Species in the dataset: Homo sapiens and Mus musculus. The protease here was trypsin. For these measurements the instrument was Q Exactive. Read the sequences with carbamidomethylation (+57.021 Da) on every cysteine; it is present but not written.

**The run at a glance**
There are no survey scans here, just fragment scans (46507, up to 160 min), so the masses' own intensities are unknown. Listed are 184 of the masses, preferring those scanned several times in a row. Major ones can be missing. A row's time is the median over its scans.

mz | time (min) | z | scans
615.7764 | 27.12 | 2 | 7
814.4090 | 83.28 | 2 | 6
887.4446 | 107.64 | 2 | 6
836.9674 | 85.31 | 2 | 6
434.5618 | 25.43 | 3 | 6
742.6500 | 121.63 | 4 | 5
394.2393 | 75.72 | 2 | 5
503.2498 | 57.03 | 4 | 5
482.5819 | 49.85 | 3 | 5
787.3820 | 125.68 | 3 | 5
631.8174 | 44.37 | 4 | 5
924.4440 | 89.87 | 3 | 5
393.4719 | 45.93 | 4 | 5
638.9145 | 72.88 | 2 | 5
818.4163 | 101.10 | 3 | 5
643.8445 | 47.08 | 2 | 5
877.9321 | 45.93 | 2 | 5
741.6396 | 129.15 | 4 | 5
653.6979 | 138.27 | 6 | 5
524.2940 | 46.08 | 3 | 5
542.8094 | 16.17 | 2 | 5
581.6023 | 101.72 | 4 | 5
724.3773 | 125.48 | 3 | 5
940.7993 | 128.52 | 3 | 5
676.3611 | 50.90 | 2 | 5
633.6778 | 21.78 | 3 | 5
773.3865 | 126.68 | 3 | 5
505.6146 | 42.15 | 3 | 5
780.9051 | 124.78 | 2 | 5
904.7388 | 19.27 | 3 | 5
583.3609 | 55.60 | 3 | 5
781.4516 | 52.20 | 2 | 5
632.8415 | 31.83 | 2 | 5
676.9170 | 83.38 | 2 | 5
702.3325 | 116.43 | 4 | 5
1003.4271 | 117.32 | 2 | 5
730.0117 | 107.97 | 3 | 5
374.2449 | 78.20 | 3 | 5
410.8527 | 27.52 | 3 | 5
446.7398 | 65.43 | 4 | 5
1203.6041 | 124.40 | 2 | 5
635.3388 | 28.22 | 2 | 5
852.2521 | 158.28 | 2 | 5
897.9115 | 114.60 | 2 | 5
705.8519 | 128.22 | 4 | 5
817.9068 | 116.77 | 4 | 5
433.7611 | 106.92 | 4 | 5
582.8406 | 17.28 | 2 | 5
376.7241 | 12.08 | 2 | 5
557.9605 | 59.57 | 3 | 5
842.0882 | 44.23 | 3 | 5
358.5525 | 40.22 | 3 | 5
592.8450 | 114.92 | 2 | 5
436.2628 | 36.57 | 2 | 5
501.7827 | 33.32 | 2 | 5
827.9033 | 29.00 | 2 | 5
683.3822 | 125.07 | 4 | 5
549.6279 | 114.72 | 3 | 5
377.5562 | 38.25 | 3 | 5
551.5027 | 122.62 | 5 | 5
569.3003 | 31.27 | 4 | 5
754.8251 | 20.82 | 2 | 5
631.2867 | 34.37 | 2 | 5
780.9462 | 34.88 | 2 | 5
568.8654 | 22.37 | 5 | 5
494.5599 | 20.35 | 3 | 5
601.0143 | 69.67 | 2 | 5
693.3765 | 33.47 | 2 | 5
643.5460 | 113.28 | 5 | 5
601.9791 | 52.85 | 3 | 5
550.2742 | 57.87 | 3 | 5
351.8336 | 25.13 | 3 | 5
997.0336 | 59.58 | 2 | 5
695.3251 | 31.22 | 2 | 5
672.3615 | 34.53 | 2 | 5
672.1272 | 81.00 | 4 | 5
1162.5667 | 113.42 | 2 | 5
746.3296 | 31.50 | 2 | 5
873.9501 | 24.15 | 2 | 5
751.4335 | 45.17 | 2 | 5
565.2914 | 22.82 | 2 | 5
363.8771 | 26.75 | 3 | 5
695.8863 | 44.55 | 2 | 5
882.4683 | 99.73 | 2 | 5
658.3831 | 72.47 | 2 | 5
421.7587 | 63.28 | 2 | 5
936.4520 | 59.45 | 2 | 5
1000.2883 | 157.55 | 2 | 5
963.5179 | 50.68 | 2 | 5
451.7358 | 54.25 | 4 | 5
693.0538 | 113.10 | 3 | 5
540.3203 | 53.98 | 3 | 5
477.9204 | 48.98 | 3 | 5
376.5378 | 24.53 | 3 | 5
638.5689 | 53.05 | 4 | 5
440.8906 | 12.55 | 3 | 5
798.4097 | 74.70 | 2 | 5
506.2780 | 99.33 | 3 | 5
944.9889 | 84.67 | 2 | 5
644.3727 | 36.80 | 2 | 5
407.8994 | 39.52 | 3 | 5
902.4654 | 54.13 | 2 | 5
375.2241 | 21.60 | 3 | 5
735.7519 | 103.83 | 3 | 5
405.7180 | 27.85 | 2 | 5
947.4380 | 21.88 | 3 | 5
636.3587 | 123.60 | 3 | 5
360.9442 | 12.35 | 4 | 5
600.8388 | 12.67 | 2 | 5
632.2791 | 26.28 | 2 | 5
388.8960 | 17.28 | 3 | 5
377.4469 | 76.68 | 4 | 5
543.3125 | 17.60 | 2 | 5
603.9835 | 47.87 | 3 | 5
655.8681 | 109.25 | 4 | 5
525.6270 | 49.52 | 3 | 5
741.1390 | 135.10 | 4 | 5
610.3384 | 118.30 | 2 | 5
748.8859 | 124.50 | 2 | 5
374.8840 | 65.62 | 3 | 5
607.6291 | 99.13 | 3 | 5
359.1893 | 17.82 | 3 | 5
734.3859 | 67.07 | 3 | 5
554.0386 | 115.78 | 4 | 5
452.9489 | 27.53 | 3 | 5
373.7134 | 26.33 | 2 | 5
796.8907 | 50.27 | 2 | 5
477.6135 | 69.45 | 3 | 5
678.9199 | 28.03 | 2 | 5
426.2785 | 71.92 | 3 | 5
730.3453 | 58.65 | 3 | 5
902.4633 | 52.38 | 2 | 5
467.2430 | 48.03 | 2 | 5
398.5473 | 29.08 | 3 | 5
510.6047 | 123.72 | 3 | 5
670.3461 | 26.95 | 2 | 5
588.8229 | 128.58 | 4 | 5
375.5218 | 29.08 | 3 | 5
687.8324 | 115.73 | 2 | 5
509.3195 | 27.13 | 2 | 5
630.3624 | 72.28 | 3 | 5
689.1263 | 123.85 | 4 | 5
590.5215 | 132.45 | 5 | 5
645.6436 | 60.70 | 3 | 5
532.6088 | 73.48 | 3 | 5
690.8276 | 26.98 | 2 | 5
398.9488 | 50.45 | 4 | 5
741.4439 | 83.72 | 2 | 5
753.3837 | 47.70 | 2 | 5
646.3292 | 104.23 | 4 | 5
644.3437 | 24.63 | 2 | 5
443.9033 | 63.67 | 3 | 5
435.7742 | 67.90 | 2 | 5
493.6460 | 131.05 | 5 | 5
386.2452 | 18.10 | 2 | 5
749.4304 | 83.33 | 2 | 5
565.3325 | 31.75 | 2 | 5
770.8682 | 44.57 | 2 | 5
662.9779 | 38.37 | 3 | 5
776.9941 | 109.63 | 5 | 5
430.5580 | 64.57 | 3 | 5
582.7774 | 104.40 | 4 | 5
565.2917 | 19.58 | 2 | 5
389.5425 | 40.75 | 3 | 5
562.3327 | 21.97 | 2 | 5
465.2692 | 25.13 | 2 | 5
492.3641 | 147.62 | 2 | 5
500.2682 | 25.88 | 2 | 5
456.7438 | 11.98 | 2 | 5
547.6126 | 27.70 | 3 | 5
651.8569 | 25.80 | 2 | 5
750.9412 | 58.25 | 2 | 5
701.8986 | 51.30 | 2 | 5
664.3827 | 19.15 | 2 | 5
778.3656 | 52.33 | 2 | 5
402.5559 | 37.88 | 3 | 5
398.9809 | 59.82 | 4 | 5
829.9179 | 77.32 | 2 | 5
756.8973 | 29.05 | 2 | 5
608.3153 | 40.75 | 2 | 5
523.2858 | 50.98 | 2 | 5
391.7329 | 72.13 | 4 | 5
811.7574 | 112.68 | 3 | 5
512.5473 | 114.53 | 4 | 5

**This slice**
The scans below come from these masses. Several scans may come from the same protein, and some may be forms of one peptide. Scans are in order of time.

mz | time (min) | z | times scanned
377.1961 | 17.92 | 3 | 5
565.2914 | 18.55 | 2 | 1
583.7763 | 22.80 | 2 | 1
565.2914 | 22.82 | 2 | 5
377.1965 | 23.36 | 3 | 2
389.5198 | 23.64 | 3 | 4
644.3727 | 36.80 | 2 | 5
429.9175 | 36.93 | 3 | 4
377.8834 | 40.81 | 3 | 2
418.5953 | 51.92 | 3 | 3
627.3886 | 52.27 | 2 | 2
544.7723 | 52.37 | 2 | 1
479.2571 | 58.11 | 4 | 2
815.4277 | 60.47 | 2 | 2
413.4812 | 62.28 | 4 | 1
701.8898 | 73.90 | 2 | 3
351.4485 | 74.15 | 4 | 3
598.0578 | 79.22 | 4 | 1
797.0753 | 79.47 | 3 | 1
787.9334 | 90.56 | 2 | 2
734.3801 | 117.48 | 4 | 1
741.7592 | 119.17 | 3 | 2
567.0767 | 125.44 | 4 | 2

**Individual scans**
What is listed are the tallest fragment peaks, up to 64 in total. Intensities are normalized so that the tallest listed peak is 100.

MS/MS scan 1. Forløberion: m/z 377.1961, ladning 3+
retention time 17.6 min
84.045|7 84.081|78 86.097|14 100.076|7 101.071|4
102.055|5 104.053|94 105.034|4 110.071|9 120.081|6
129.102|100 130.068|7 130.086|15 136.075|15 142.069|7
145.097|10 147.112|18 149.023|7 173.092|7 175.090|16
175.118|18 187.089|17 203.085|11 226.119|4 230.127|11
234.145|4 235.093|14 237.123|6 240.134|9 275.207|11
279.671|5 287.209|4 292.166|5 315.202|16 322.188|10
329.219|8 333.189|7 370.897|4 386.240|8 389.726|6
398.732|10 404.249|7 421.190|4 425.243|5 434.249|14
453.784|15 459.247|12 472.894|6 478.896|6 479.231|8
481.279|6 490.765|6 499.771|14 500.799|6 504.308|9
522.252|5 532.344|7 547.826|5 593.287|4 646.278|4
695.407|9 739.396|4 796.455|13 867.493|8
Best hit: MMATYKEKK
Est. probability: 99%
Source protein: Succinate dehydrogenase [ubiquinone] iron-sulfur subunit, mitochondrial (SDHB, P21912)
Peak assignments: imm E-H2O 84.045, imm K-NH3 84.081, imm E 102.055, imm M 104.053, y1-H2O 129.102, y1-NH3 130.086, imm Y 136.075, y1 147.112, a2 235.093, y2 275.207, y3-H2O 386.240, y6-H2O^2+ 389.726, y6^2+ 398.732, y3 404.249, y7-H2O^2+ 425.243, y7^2+ 434.249, y8-H2O^2+ 490.765, y8^2+ 499.771, int TYKE 522.252, y4 532.344, y5 695.407, y6 796.455, y7 867.493

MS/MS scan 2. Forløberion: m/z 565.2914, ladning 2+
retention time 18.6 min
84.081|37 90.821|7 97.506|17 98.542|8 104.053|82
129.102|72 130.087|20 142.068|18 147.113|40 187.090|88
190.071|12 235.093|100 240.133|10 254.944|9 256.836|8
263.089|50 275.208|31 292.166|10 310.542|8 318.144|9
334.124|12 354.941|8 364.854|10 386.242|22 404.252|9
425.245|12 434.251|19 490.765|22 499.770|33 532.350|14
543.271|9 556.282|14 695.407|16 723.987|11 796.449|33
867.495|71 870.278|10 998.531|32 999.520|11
Same neutral mass as scan 1, in a different charge state. The peaks in common include scan 1's y2, y3, y4, y5, y6, y7, y7^2+ and y8^2+.
Best hit: MMATYKEKK
Est. probability: 99%
Source protein: Succinate dehydrogenase [ubiquinone] iron-sulfur subunit, mitochondrial (SDHB, P21912)
Peak assignments: imm K-NH3 84.081, imm M 104.053, y1-H2O 129.102, y1-NH3 130.087, y1 147.113, a2 235.093, b2 263.089, y2 275.208, int YK 292.166, b3 334.124, y3-H2O 386.242, y3 404.252, y7-H2O^2+ 425.245, y7^2+ 434.251, y8-H2O^2+ 490.765, y8^2+ 499.770, y4 532.350, p-H2O^2+ 556.282, y5 695.407, y6 796.449, y7 867.495, y8 998.531

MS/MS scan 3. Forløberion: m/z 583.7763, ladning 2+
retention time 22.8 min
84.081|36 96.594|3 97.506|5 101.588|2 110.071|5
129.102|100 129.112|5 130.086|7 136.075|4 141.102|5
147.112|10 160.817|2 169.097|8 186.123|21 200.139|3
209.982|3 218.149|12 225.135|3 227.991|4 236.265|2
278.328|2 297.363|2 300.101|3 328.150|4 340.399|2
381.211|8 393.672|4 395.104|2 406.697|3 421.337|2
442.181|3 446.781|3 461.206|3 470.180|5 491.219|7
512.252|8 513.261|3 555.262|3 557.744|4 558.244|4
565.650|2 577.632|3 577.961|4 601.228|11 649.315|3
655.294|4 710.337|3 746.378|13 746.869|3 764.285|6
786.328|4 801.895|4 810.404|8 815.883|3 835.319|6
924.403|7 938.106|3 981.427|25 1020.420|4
Best hit: GKGGSMHMYAK
Est. probability: 99%
Source protein: Pyruvate dehydrogenase E1 component subunit alpha, somatic form, mitochondrial (PDHA1, P08559)
Peak assignments: imm K-NH3 84.081, imm H 110.071, y1-H2O 129.102, y1-NH3 130.086, imm Y 136.075, y1 147.112, b2-NH3 169.097, b2 186.123, y2-H2O 200.139, y2 218.149, b3-H2O 225.135, b7^2+ 328.150, y3 381.211, b8^2+ 393.672, y9^2+ 491.219, y4 512.252, y10^2+ 555.262, y5 649.315, b7 655.294, b8 786.328, y8 924.403, y9 981.427, b10 1020.420

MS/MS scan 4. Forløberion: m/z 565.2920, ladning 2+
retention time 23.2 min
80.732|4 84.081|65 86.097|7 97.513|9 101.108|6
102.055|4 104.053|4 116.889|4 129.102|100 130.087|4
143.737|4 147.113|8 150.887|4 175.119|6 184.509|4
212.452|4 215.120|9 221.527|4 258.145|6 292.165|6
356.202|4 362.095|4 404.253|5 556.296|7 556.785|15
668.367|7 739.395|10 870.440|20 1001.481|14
Best hit: KMMATYKEK
Est. probability: 99%
Source protein: Succinate dehydrogenase [ubiquinone] iron-sulfur subunit, mitochondrial (SDHB, P21912)
Peak assignments: imm K-NH3 84.081, a1 101.108, imm E 102.055, imm M 104.053, y1-H2O 129.102, y1-NH3 130.087, y1 147.113, y2-H2O 258.145, y3 404.253, p-H2O^2+ 556.296, p-NH3^2+ 556.785, y5 668.367, y6 739.395, y7 870.440, y8 1001.481

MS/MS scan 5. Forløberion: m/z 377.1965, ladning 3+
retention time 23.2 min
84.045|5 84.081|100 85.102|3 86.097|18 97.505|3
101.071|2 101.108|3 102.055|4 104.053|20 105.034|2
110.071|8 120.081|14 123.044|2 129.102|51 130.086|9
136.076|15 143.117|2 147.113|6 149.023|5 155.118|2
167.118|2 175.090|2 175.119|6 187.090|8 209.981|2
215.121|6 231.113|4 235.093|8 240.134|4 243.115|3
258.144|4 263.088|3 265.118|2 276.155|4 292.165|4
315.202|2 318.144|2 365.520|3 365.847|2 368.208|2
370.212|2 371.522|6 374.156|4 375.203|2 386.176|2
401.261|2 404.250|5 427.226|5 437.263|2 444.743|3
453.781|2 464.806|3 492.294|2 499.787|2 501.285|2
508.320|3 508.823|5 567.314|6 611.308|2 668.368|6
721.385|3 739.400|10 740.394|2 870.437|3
Same neutral mass as scan 4, at another charge and at about the same time. Recurring here: that scan's y1, y3, y5, y6 and y7.
Best hit: KMMATYKEK
Est. probability: 99%
Source protein: Succinate dehydrogenase [ubiquinone] iron-sulfur subunit, mitochondrial (SDHB, P21912)
Peak assignments: imm E-H2O 84.045, imm K-NH3 84.081, a1 101.108, imm E 102.055, imm M 104.053, y1-H2O 129.102, y1-NH3 130.086, imm Y 136.076, y1 147.113, b3-H2O^2+ 187.090, b2-NH3 243.115, y2-H2O 258.144, y2 276.155, p-NH3^3+ 371.522, b3-NH3 374.156, y3 404.250, y4 567.314, y5 668.368, y6-H2O 721.385, y6 739.400, y7 870.437

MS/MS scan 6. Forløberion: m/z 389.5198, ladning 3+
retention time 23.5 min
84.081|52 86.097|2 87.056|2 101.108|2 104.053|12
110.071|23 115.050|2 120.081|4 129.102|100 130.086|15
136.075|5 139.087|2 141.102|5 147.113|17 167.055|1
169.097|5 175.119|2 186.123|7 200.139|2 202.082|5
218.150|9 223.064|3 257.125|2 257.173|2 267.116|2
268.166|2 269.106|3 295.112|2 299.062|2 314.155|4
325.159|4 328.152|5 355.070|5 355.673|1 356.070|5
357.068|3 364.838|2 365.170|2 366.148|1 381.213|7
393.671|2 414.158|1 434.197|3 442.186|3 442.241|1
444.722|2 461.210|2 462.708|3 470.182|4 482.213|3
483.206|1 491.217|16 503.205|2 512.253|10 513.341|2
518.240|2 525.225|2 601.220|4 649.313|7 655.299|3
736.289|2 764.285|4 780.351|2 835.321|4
The same neutral mass as scan 3, at another charge. The peaks in common include that scan's b7^2+, b8^2+, y1, y2, y3, y4, y5 and y9^2+.
Best hit: GKGGSMHMYAK
Est. probability: 99%
Source protein: Pyruvate dehydrogenase E1 component subunit alpha, somatic form, mitochondrial (PDHA1, P08559)
Peak assignments: imm K-NH3 84.081, imm K 101.108, imm M 104.053, imm H 110.071, y1-H2O 129.102, y1-NH3 130.086, imm Y 136.075, y1 147.113, b2-NH3 169.097, b2 186.123, y2-H2O 200.139, int GGS 202.082, y2 218.150, y5^2+ 325.159, b7^2+ 328.152, int MYA 366.148, y3 381.213, b8^2+ 393.671, y7^2+ 434.197, y8^2+ 462.708, y9-H2O^2+ 482.213, y9^2+ 491.217, int HMYA 503.205, y4 512.253, b6 518.240, y5 649.313, b7 655.299, y6 780.351

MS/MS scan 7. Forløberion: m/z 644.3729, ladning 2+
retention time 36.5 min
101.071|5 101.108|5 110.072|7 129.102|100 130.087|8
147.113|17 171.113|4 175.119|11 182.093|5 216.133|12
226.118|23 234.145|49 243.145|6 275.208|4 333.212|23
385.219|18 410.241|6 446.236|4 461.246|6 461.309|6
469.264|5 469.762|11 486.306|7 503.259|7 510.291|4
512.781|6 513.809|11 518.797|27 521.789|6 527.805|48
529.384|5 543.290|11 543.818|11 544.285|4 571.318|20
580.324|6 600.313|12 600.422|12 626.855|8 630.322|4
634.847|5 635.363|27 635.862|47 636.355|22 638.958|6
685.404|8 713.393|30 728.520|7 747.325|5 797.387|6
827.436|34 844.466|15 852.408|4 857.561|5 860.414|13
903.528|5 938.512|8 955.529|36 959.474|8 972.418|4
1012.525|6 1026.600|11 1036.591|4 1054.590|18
Best hit: RIDTNLNKVSK
Est. probability: 99%
Source protein: Succinate dehydrogenase [ubiquinone] iron-sulfur subunit, mitochondrial (SDHB, P21912)
Peak assignments: imm K 101.108, y1-H2O 129.102, y1-NH3 130.087, y1 147.113, y2-H2O 216.133, y2 234.145, int NK 243.145, y3 333.212, b3 385.219, y4 461.309, b8-H2O^2+ 469.264, b8-NH3^2+ 469.762, b9-H2O^2+ 518.797, b9^2+ 527.805, b10^2+ 571.318, b5 600.313, p-H2O^2+ 635.363, p-NH3^2+ 635.862, b6 713.393, b7 827.436, y8 903.528, b8-NH3 938.512, b8 955.529, a9 1026.600, b9-H2O 1036.591, b9 1054.590

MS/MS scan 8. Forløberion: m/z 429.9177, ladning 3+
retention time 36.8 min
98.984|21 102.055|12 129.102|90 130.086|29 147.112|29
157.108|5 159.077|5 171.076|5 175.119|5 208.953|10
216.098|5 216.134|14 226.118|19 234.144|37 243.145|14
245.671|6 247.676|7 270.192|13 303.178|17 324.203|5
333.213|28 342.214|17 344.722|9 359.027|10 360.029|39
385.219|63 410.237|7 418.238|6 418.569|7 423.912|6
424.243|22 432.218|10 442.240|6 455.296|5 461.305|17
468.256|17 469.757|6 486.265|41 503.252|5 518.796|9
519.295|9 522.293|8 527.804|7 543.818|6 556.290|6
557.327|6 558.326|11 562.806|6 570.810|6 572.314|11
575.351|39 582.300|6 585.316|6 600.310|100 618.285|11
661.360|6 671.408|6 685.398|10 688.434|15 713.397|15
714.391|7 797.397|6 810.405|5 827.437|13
The same neutral mass as scan 7, at another charge and at about the same time. Shared peaks include scan 7's b5, b6, b7, b9^2+, y1, y2, y3 and y4.
Best hit: RIDTNLNKVSK
Est. probability: 99%
Source protein: Succinate dehydrogenase [ubiquinone] iron-sulfur subunit, mitochondrial (SDHB, P21912)
Peak assignments: y1-H2O 129.102, y1-NH3 130.086, y1 147.112, int TN 216.098, y2-H2O 216.134, y2 234.144, int NK 243.145, b2 270.192, y3 333.213, int NKV 342.214, y6^2+ 344.722, b3 385.219, p-H2O^3+ 423.912, p-NH3^3+ 424.243, int LNKV 455.296, y4 461.305, b4-H2O 468.256, b8-NH3^2+ 469.757, b4 486.265, b9-H2O^2+ 518.796, b9-NH3^2+ 519.295, b9^2+ 527.804, y5-NH3 558.326, b10-NH3^2+ 562.806, a5 572.314, y5 575.351, b5-H2O 582.300, b5 600.310, y6-NH3 671.408, a6 685.398, y6 688.434, b6 713.397, b7-NH3 810.405, b7 827.437

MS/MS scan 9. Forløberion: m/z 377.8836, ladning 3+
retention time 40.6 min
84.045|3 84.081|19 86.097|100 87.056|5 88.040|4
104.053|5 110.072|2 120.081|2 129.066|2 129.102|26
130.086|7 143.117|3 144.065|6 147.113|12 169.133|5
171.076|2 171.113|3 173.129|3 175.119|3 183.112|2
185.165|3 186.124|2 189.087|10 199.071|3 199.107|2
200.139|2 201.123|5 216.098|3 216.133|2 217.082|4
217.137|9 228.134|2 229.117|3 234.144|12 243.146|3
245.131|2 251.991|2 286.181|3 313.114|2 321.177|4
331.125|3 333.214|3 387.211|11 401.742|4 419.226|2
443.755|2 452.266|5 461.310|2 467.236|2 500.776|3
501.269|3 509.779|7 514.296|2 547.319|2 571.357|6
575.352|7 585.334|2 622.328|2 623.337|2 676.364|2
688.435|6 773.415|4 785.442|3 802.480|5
Relative to scan 7, the neutral mass is about 156.10 Da lighter. Shared peaks include that scan's y1, y2, y3 and y4. Moved by the same mass: scan 7's b3 to 229.117 (b2 here).
Best hit: IDTNLNKVSK
Est. probability: 99%
Source protein: Succinate dehydrogenase [ubiquinone] iron-sulfur subunit, mitochondrial (SDHB, P21912)
Peak assignments: imm K-NH3 84.081, imm L/I 86.097, imm N 87.056, imm D 88.040, y1-H2O 129.102, y1-NH3 130.086, y1 147.113, int DT-CO 189.087, int DT-H2O 199.071, int NL-CO 200.139, a2 201.123, int TN 216.098, y2-H2O 216.133, int DT 217.082, int NL 228.134, b2 229.117, y2 234.144, int NK 243.146, int DTN-H2O 313.114, int DTN 331.125, y3 333.214, y7^2+ 401.742, y8-NH3^2+ 443.755, y8^2+ 452.266, y4 461.310, y9-H2O^2+ 500.776, y9-NH3^2+ 501.269, y9^2+ 509.779, y5 575.352, y6 688.435, y7 802.480

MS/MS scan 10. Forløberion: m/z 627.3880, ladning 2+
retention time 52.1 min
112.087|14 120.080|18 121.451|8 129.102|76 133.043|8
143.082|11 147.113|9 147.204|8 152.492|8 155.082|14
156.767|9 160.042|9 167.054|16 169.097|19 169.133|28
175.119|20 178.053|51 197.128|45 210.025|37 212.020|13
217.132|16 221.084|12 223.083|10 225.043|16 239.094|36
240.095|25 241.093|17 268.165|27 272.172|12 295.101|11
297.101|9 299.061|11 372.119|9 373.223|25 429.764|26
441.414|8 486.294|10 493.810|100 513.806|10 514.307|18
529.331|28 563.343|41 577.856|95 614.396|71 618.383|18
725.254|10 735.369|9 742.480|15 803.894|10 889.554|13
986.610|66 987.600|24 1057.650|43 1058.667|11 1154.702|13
Best hit: VPAPFKPITRK
Est. probability: 99%
Source protein: Large ribosomal subunit protein uL16m (MRPL16, Q9NX20)
Peak assignments: imm R-NH3 112.087, imm F 120.080, y1-H2O 129.102, y1 147.113, int PA 169.097, a2 169.133, b2 197.128, b3 268.165, int PFK 373.223, y8^2+ 493.810, y9^2+ 529.331, y10^2+ 577.856, y5 614.396, p-H2O^2+ 618.383, y7 889.554, y8 986.610, y9 1057.650, y10 1154.702

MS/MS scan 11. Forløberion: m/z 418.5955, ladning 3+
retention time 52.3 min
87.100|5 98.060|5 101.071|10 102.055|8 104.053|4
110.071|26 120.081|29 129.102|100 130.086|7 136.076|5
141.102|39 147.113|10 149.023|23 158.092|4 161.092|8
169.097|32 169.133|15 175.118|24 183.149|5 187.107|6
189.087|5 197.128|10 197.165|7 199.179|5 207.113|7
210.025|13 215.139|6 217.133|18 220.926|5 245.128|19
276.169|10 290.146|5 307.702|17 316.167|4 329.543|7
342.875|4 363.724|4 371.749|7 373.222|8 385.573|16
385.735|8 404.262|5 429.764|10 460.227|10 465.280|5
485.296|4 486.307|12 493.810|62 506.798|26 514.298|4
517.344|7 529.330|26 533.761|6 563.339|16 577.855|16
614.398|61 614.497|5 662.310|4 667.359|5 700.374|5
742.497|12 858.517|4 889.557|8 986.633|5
The same neutral mass as scan 10, in a different charge state and at about the same time. The peaks in common include scan 10's b2, y1, y5, y7, y8^2+, y9^2+ and y10^2+.
Best hit: VPAPFKPITRK
Est. probability: 99%
Source protein: Large ribosomal subunit protein uL16m (MRPL16, Q9NX20)
Peak assignments: imm F 120.081, y1-H2O 129.102, y1-NH3 130.086, y1 147.113, a2 169.133, b2 197.128, y5^2+ 307.702, int APF 316.167, y8^3+ 329.543, y6^2+ 371.749, int PFK 373.222, y10^3+ 385.573, y3 404.262, y8-NH3^2+ 485.296, int FKPI 486.307, y8^2+ 493.810, y4 517.344, y9^2+ 529.330, y10^2+ 577.855, y5 614.398, y6 742.497, y7 889.557

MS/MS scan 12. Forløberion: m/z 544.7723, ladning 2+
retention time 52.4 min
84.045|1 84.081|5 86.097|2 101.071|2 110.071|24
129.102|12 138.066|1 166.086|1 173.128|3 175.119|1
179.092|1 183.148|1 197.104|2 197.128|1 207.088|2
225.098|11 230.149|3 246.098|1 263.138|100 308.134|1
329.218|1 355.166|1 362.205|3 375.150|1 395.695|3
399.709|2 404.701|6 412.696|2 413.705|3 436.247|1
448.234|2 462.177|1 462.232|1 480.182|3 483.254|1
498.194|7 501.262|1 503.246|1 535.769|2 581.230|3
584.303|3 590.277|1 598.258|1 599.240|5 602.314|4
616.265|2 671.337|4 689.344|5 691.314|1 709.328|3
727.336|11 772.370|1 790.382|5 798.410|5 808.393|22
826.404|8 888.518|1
Best hit: HSTGDTKVPF
Est. probability: 99%
Source protein: Glutaminase kidney isoform, mitochondrial (GLS, O94925)
Peak assignments: imm K-NH3 84.081, imm H 110.071, y1 166.086, a2 197.104, int VP 197.128, b2-H2O 207.088, b2 225.098, int TK 230.149, y2 263.138, b3-H2O 308.134, int TKV 329.218, b7-H2O^2+ 355.166, y3 362.205, int TGDT 375.150, b8-H2O^2+ 404.701, b8^2+ 413.705, b9^2+ 462.232, b5-H2O 480.182, b5 498.194, p-H2O^2+ 535.769, b6-H2O 581.230, b6 599.240, y6-NH3 689.344, b7-H2O 709.328, b7 727.336, a8 798.410, b8-H2O 808.393, b8 826.404

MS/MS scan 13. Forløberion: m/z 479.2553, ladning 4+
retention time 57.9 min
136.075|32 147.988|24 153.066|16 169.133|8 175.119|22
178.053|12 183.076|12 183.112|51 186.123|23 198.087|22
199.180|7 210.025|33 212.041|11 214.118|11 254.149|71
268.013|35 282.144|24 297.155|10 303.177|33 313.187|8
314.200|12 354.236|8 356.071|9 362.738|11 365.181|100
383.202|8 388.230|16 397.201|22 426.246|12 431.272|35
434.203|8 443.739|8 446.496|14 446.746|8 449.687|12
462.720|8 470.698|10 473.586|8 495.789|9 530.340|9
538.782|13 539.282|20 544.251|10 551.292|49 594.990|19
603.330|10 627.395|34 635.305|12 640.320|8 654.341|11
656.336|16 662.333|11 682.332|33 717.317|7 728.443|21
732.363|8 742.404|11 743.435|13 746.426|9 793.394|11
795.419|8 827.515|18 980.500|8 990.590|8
Best hit: MGGGKGAIDHYVTPVKAGR
Est. probability: 99%
Source protein: Large ribosomal subunit protein uL16m (MRPL16, Q9NX20)
Peak assignments: imm Y 136.075, y1 175.119, y3 303.177, y6^2+ 314.200, y4 431.272, y18^4+ 446.496, y18^4+ isotope 446.746, b10^2+ 462.720, y9^2+ 495.789, y5 530.340, b11^2+ 544.251, y18^3+ 594.990, y6 627.395, b13-H2O^2+ 635.305, b8-H2O 654.341, y7 728.443, y14^2+ 742.404, y8 827.515

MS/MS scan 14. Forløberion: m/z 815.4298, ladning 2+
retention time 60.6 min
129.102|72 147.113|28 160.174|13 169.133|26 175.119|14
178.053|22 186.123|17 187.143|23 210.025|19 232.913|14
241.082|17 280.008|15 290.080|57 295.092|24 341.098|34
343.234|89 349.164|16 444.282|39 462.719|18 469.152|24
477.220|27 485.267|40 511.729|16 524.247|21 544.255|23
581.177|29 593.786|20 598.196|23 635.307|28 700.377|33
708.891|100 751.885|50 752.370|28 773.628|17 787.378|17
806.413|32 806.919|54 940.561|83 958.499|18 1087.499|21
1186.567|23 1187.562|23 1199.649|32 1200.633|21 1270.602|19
Best hit: MGGGKGAIDHYVTPVK
Est. probability: 90%
Source protein: Large ribosomal subunit protein uL16m (MRPL16, Q9NX20)
Peak assignments: y1-H2O 129.102, y1 147.113, y3 343.234, y4 444.282, b10^2+ 462.719, b11^2+ 544.255, b12^2+ 593.786, b13-H2O^2+ 635.307, b9 787.378, p-H2O^2+ 806.413, p-H2O^2+ isotope 806.919, y8 958.499, b11 1087.499, b12 1186.567, b12 isotope 1187.562, y11 1199.649

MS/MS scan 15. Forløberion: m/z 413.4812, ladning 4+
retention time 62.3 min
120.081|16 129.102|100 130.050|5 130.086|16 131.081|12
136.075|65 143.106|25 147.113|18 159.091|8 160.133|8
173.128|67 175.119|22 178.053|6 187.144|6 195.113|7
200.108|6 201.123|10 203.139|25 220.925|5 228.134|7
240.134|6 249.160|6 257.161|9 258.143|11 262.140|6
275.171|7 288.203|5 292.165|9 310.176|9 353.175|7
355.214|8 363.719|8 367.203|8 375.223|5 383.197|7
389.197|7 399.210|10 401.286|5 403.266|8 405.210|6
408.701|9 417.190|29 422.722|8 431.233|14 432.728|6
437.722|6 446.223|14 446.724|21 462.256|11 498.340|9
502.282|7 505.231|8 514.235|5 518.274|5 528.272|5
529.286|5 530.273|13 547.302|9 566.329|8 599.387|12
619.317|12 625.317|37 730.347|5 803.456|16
Best hit: RMELKADQLYKQK
Est. probability: 99%
Source protein: Pyruvate dehydrogenase E1 component subunit alpha, somatic form, mitochondrial (PDHA1, P08559) (or a close relative)
Peak assignments: y1-H2O 129.102, y1-NH3 130.086, imm Y 136.075, y1 147.113, y2-H2O 257.161, y2-NH3 258.143, y2 275.171, a3 389.197, y3 403.266, int QLY 405.210, b3 417.190, b7^2+ 422.722, a4 502.282, b4 530.273, y4 566.329

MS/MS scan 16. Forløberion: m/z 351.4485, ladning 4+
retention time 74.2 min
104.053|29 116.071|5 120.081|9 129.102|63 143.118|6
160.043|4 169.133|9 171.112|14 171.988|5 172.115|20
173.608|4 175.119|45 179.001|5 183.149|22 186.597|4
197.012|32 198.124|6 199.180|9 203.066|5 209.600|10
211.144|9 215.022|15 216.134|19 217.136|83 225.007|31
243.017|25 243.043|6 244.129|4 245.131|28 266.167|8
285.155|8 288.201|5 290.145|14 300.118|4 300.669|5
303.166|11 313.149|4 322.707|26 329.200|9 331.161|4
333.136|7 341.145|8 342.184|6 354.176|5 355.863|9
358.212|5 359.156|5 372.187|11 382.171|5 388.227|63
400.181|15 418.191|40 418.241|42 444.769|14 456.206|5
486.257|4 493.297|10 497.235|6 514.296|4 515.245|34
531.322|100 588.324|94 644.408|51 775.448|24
Best hit: SKSDPIMLLKDR
Est. probability: 98%
Source protein: Pyruvate dehydrogenase E1 component subunit alpha, somatic form, mitochondrial (PDHA1, P08559)
Peak assignments: imm M 104.053, y1 175.119, int PI-CO 183.149, b2-H2O 198.124, int SD 203.066, b4^2+ 209.600, int PI 211.144, b2 216.134, int IM-CO 217.136, int KD 244.129, int IM 245.131, y4^2+ 266.167, b3-H2O 285.155, y2 290.145, int SDP 300.118, b3 303.166, int KSD-H2O 313.149, y5^2+ 322.707, y8^3+ 329.200, int KSD 331.161, int PIM 342.184, int IML 358.212, y6^2+ 388.227, b4-H2O 400.181, b4 418.191, y3 418.241, y7^2+ 444.769, y8^2+ 493.297, b5-H2O 497.235, y4-NH3 514.296, b5 515.245, y4 531.322, y5 644.408, y6 775.448

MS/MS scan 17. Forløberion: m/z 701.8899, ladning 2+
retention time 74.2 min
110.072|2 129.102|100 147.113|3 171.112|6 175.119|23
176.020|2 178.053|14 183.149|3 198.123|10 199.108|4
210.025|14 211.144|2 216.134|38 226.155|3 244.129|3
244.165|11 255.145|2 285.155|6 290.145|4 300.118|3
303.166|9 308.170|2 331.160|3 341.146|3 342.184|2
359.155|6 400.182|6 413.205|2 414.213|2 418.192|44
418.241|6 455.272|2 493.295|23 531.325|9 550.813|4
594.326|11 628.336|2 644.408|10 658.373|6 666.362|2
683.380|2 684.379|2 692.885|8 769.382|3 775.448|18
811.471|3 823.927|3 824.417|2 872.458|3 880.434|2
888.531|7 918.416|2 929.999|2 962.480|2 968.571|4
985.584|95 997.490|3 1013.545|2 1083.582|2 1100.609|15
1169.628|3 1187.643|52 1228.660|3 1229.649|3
The same neutral mass as scan 16, at another charge and at about the same time. The peaks in common include scan 16's b4, y1, y2, y3, y4, y5, y6 and y8^2+.
Best hit: SKSDPIMLLKDR
Est. probability: 99%
Source protein: Pyruvate dehydrogenase E1 component subunit alpha, somatic form, mitochondrial (PDHA1, P08559)
Peak assignments: y1 175.119, int PI-CO 183.149, b2-H2O 198.123, b2-NH3 199.108, int PI 211.144, b2 216.134, int KD 244.129, b3-H2O 285.155, y2 290.145, int SDP 300.118, b3 303.166, int KSD 331.160, int PIM 342.184, b4-H2O 400.182, int SDPI 413.205, b4 418.192, y3 418.241, y8^2+ 493.295, y4 531.325, y9^2+ 550.813, y10^2+ 594.326, y5 644.408, y11^2+ 658.373, p-H2O^2+ 692.885, y6 775.448, b8 872.458, y7 888.531, y8 985.584, y9-NH3 1083.582, y9 1100.609, y10-H2O 1169.628, y10 1187.643, b11 1228.660

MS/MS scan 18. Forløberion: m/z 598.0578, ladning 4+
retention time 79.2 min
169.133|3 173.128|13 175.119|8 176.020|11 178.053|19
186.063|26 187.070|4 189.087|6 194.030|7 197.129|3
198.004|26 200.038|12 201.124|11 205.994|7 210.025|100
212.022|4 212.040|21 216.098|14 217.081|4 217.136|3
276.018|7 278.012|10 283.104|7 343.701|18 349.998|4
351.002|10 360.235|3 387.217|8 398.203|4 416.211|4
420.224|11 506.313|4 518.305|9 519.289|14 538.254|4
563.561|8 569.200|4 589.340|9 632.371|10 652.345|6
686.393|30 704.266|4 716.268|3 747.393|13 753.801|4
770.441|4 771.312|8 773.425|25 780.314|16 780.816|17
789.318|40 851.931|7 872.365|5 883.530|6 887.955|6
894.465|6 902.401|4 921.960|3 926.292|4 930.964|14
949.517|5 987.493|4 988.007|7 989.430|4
Best hit: LSSQISAGEEKWNSVSPASAGKR
Est. probability: 90%
Source protein: Protein LYRIC (MTDH, Q86UE4)
Peak assignments: a2 173.128, y1 175.119, b2 201.124, int SAG 216.098, y7^2+ 343.701, y3 360.235, y8^2+ 387.217, b4-H2O 398.203, b4 416.211, y5 518.305, y6 589.340, y7 686.393, y8 773.425, y16^2+ 851.931, y18-H2O^2+ 921.960, y18^2+ 930.964

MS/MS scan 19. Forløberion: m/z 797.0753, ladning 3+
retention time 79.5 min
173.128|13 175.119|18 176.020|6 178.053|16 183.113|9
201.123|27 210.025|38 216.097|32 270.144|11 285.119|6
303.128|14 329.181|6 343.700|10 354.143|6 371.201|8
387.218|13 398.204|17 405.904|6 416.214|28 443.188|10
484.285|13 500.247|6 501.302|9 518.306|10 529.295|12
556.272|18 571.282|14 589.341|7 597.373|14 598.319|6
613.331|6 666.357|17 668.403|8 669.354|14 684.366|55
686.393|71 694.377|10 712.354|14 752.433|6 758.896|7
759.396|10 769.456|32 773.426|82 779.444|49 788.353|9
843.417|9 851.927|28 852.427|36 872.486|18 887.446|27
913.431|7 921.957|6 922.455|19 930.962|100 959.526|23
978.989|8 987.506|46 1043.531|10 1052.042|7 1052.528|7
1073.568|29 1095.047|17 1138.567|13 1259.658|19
The same neutral mass as scan 18, at another charge and at about the same time. Shared peaks include that scan's y5, y6, y7, y7^2+, y8, y8^2+, y16^2+ and y18^2+.
Best hit: LSSQISAGEEKWNSVSPASAGKR
Est. probability: 99%
Source protein: Protein LYRIC (MTDH, Q86UE4)
Peak assignments: a2 173.128, y1 175.119, b2-H2O 183.113, b2 201.123, int SQ 216.097, b3-H2O 270.144, int SSQ-H2O 285.119, int SSQ 303.128, int SQI 329.181, y7^2+ 343.700, y8^2+ 387.218, b4-H2O 398.204, b4 416.214, a5 501.302, y5 518.306, b5 529.295, y6 589.341, b6-H2O 598.319, b7-H2O 669.354, y7 686.393, y13^2+ 694.377, y14^2+ 758.896, y14^2+ isotope 759.396, y8 773.426, b16-H2O^2+ 843.417, y16^2+ 851.927, y16^2+ isotope 852.427, y9 872.486, y17^2+ 887.446, y18-H2O^2+ 921.957, y18-NH3^2+ 922.455, y18^2+ 930.962, y10 959.526, y19-NH3^2+ 978.989, y19^2+ 987.506, y11 1073.568, y21^2+ 1095.047, y22^2+ 1138.567, y12 1259.658

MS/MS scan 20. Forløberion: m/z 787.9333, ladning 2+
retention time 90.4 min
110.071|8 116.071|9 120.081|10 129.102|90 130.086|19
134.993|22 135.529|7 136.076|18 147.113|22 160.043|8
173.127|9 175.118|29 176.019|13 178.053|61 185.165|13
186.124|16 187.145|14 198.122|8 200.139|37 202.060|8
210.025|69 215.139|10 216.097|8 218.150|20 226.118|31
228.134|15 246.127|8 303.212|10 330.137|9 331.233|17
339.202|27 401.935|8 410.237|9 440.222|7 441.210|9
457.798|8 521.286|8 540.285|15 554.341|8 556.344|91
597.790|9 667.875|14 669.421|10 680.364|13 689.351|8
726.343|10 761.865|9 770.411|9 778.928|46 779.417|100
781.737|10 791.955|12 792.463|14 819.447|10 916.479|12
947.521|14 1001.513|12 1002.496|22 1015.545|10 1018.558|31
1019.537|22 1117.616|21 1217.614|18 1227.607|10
Best hit: QSGGKVADYIPQLAK
Est. probability: 99%
Source protein: Glutaminase kidney isoform, mitochondrial (GLS, O94925)
Peak assignments: y1-H2O 129.102, y1-NH3 130.086, imm Y 136.076, y1 147.113, int GK 186.124, int PQ-CO 198.122, y2-H2O 200.139, b2 216.097, y2 218.150, int PQ 226.118, b4 330.137, y3 331.233, int IPQ 339.202, int PQLA 410.237, b5-H2O 440.222, b5-NH3 441.210, b6-NH3 540.285, y5 556.344, y6 669.421, b8-NH3 726.343, p-H2O^2+ 778.928, p-NH3^2+ 779.417, y8 947.521, b10-H2O 1001.513, b10-NH3 1002.496, y9 1018.558, y10 1117.616, b12-NH3 1227.607

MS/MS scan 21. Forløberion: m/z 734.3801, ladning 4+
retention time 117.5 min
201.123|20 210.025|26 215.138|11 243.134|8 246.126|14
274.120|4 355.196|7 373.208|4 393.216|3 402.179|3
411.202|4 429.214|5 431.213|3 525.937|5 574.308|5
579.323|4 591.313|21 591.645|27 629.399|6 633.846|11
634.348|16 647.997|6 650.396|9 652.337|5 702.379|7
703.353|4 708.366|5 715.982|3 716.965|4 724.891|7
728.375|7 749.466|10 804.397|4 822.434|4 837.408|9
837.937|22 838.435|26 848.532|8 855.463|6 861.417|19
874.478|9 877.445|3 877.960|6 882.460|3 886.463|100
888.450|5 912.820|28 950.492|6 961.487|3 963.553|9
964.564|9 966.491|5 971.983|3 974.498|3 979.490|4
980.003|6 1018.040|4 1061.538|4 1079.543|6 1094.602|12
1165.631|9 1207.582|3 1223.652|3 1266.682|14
Best hit: CLQSCVKPLKYAIAVNDLGTEYVHR
Est. probability: 90%
Source protein: Glutaminase kidney isoform, mitochondrial (GLS, O94925)
Peak assignments: a2 246.126, b2 274.120, b3 402.179, y7^2+ 431.213, y4 574.308, y5 703.353, y6 804.397, y7 861.417, y8 974.498, y21^2+ 1223.652

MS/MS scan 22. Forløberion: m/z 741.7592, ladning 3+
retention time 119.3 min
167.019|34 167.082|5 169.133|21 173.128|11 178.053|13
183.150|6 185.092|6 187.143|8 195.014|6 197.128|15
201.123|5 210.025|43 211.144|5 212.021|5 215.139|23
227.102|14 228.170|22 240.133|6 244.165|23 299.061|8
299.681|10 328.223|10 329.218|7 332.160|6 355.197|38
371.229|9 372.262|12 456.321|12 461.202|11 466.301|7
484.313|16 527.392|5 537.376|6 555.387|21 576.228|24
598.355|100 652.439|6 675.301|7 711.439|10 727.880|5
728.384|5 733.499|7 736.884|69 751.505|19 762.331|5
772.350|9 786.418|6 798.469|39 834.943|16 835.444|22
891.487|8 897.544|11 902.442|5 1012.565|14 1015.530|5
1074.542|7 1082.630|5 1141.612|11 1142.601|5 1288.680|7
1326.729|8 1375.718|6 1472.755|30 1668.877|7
Best hit: VKTLLPVPSFEDVSIPEKPK
Est. probability: 99%
Source protein: Large ribosomal subunit protein uL16m (MRPL16, Q9NX20)
Peak assignments: int PS-H2O 167.082, int PV-CO 169.133, int SI-CO 173.128, int PS 185.092, int TL-CO 187.143, int PV 197.128, int SI 201.123, b2-NH3 211.144, int TL 215.139, int PE 227.102, b2 228.170, y2 244.165, y5^2+ 299.681, int TLL 328.223, b3 329.218, int PSF 332.160, int PEK 355.197, y3 372.262, int KTLL 456.321, int PSFE 461.202, a5 527.392, b5-H2O 537.376, b5 555.387, int PSFED 576.228, y5 598.355, b6 652.439, int PSFEDV 675.301, y6 711.439, y13-H2O^2+ 727.880, y13-H2O^2+ isotope 728.384, b7-H2O 733.499, y13^2+ 736.884, b7 751.505, y14^2+ 786.418, y7 798.469, y15^2+ 834.943, y15^2+ isotope 835.444, y16^2+ 891.487, y8 897.544, y9 1012.565, y10 1141.612, y11 1288.680, b12 1326.729, y12 1375.718, y13 1472.755, y15 1668.877

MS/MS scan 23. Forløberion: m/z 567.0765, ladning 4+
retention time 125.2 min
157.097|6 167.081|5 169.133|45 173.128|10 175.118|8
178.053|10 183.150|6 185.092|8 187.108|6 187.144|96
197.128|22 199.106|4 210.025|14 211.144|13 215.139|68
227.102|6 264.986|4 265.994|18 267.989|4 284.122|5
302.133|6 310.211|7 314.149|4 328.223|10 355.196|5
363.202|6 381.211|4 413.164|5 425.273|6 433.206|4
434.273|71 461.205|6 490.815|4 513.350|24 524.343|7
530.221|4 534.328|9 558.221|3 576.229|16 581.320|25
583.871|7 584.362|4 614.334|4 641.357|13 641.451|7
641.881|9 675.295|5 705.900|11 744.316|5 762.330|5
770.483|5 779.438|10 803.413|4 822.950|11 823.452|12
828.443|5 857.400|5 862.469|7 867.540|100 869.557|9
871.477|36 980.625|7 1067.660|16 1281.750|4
Best hit: TLLPVPSFEDVSIPEKPKLR
Est. probability: 99%
Source protein: Large ribosomal subunit protein uL16m (MRPL16, Q9NX20)
Peak assignments: int PS-CO 157.097, int PS-H2O 167.081, y1 175.118, int LP-CO 183.150, int PS 185.092, int VS 187.108, a2 187.144, b2-H2O 197.128, int PE-CO 199.106, int LP 211.144, b2 215.139, int PE 227.102, int DVS-H2O 284.122, int DVS 302.133, b3-H2O 310.211, b3 328.223, int PEK 355.196, int PVPS 381.211, b4 425.273, y7^2+ 434.273, int PSFE 461.205, y8^2+ 490.815, y4 513.350, b5 524.343, y9^2+ 534.328, int PSFED 576.229, y15^3+ 581.320, y10^2+ 583.871, int PSFEDV 675.295, y12^2+ 705.900, y6 770.483, y13^2+ 779.438, y14^2+ 822.950, y14^2+ isotope 823.452, y15-H2O^2+ 862.469, y7 867.540, y15^2+ 871.477, y8 980.625, y9 1067.660, y11 1281.750

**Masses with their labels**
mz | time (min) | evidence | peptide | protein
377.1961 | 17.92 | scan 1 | MMATYKEKK | SDHB
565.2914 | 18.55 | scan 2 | MMATYKEKK | SDHB
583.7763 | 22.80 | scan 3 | GKGGSMHMYAK | PDHA1
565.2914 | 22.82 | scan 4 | KMMATYKEK | SDHB
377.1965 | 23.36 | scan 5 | KMMATYKEK | SDHB
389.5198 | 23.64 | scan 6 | GKGGSMHMYAK | PDHA1
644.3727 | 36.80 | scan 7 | RIDTNLNKVSK | SDHB
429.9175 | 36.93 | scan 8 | RIDTNLNKVSK | SDHB
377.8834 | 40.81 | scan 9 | IDTNLNKVSK | SDHB
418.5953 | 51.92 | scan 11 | VPAPFKPITRK | MRPL16
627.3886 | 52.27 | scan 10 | VPAPFKPITRK | MRPL16
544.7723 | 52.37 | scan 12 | HSTGDTKVPF | GLS
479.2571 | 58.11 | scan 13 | MGGGKGAIDHYVTPVKAGR | MRPL16
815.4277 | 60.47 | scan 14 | MGGGKGAIDHYVTPVK | MRPL16
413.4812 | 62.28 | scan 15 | RMELKADQLYKQK | PDHA1 (or a close relative)
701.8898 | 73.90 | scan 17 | SKSDPIMLLKDR | PDHA1
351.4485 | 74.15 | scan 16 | SKSDPIMLLKDR | PDHA1
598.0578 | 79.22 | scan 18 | LSSQISAGEEKWNSVSPASAGKR | MTDH
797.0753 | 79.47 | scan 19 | LSSQISAGEEKWNSVSPASAGKR | MTDH
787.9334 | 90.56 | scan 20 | QSGGKVADYIPQLAK | GLS
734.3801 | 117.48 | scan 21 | CLQSCVKPLKYAIAVNDLGTEYVHR | GLS
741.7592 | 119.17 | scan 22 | VKTLLPVPSFEDVSIPEKPK | MRPL16
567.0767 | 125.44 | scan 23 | TLLPVPSFEDVSIPEKPKLR | MRPL16

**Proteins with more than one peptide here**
- Scans 1, 2, 4, 5, 7, 8 and 9: 4 peptides of Succinate dehydrogenase [ubiquinone] iron-sulfur subunit, mitochondrial (SDHB, P21912). These scans cover residues 116-126 and 268-277 of its 280 residues.
- Scans 3, 6, 15, 16 and 17: 3 peptides of Pyruvate dehydrogenase E1 component subunit alpha, somatic form, mitochondrial (PDHA1, P08559). These scans cover residues 73-85, 148-158 and 312-323 of its 390 residues. 1 of the peptides could also come from a close relative.
- Scans 10, 11, 13, 14, 22 and 23: 5 peptides of Large ribosomal subunit protein uL16m (MRPL16, Q9NX20). These scans cover residues 30-51, 124-134 and 140-158 of its 251 residues.
- Scans 12, 20 and 21: 3 peptides of Glutaminase kidney isoform, mitochondrial (GLS, O94925). These scans cover residues 241-255 and 273-307 of its 669 residues.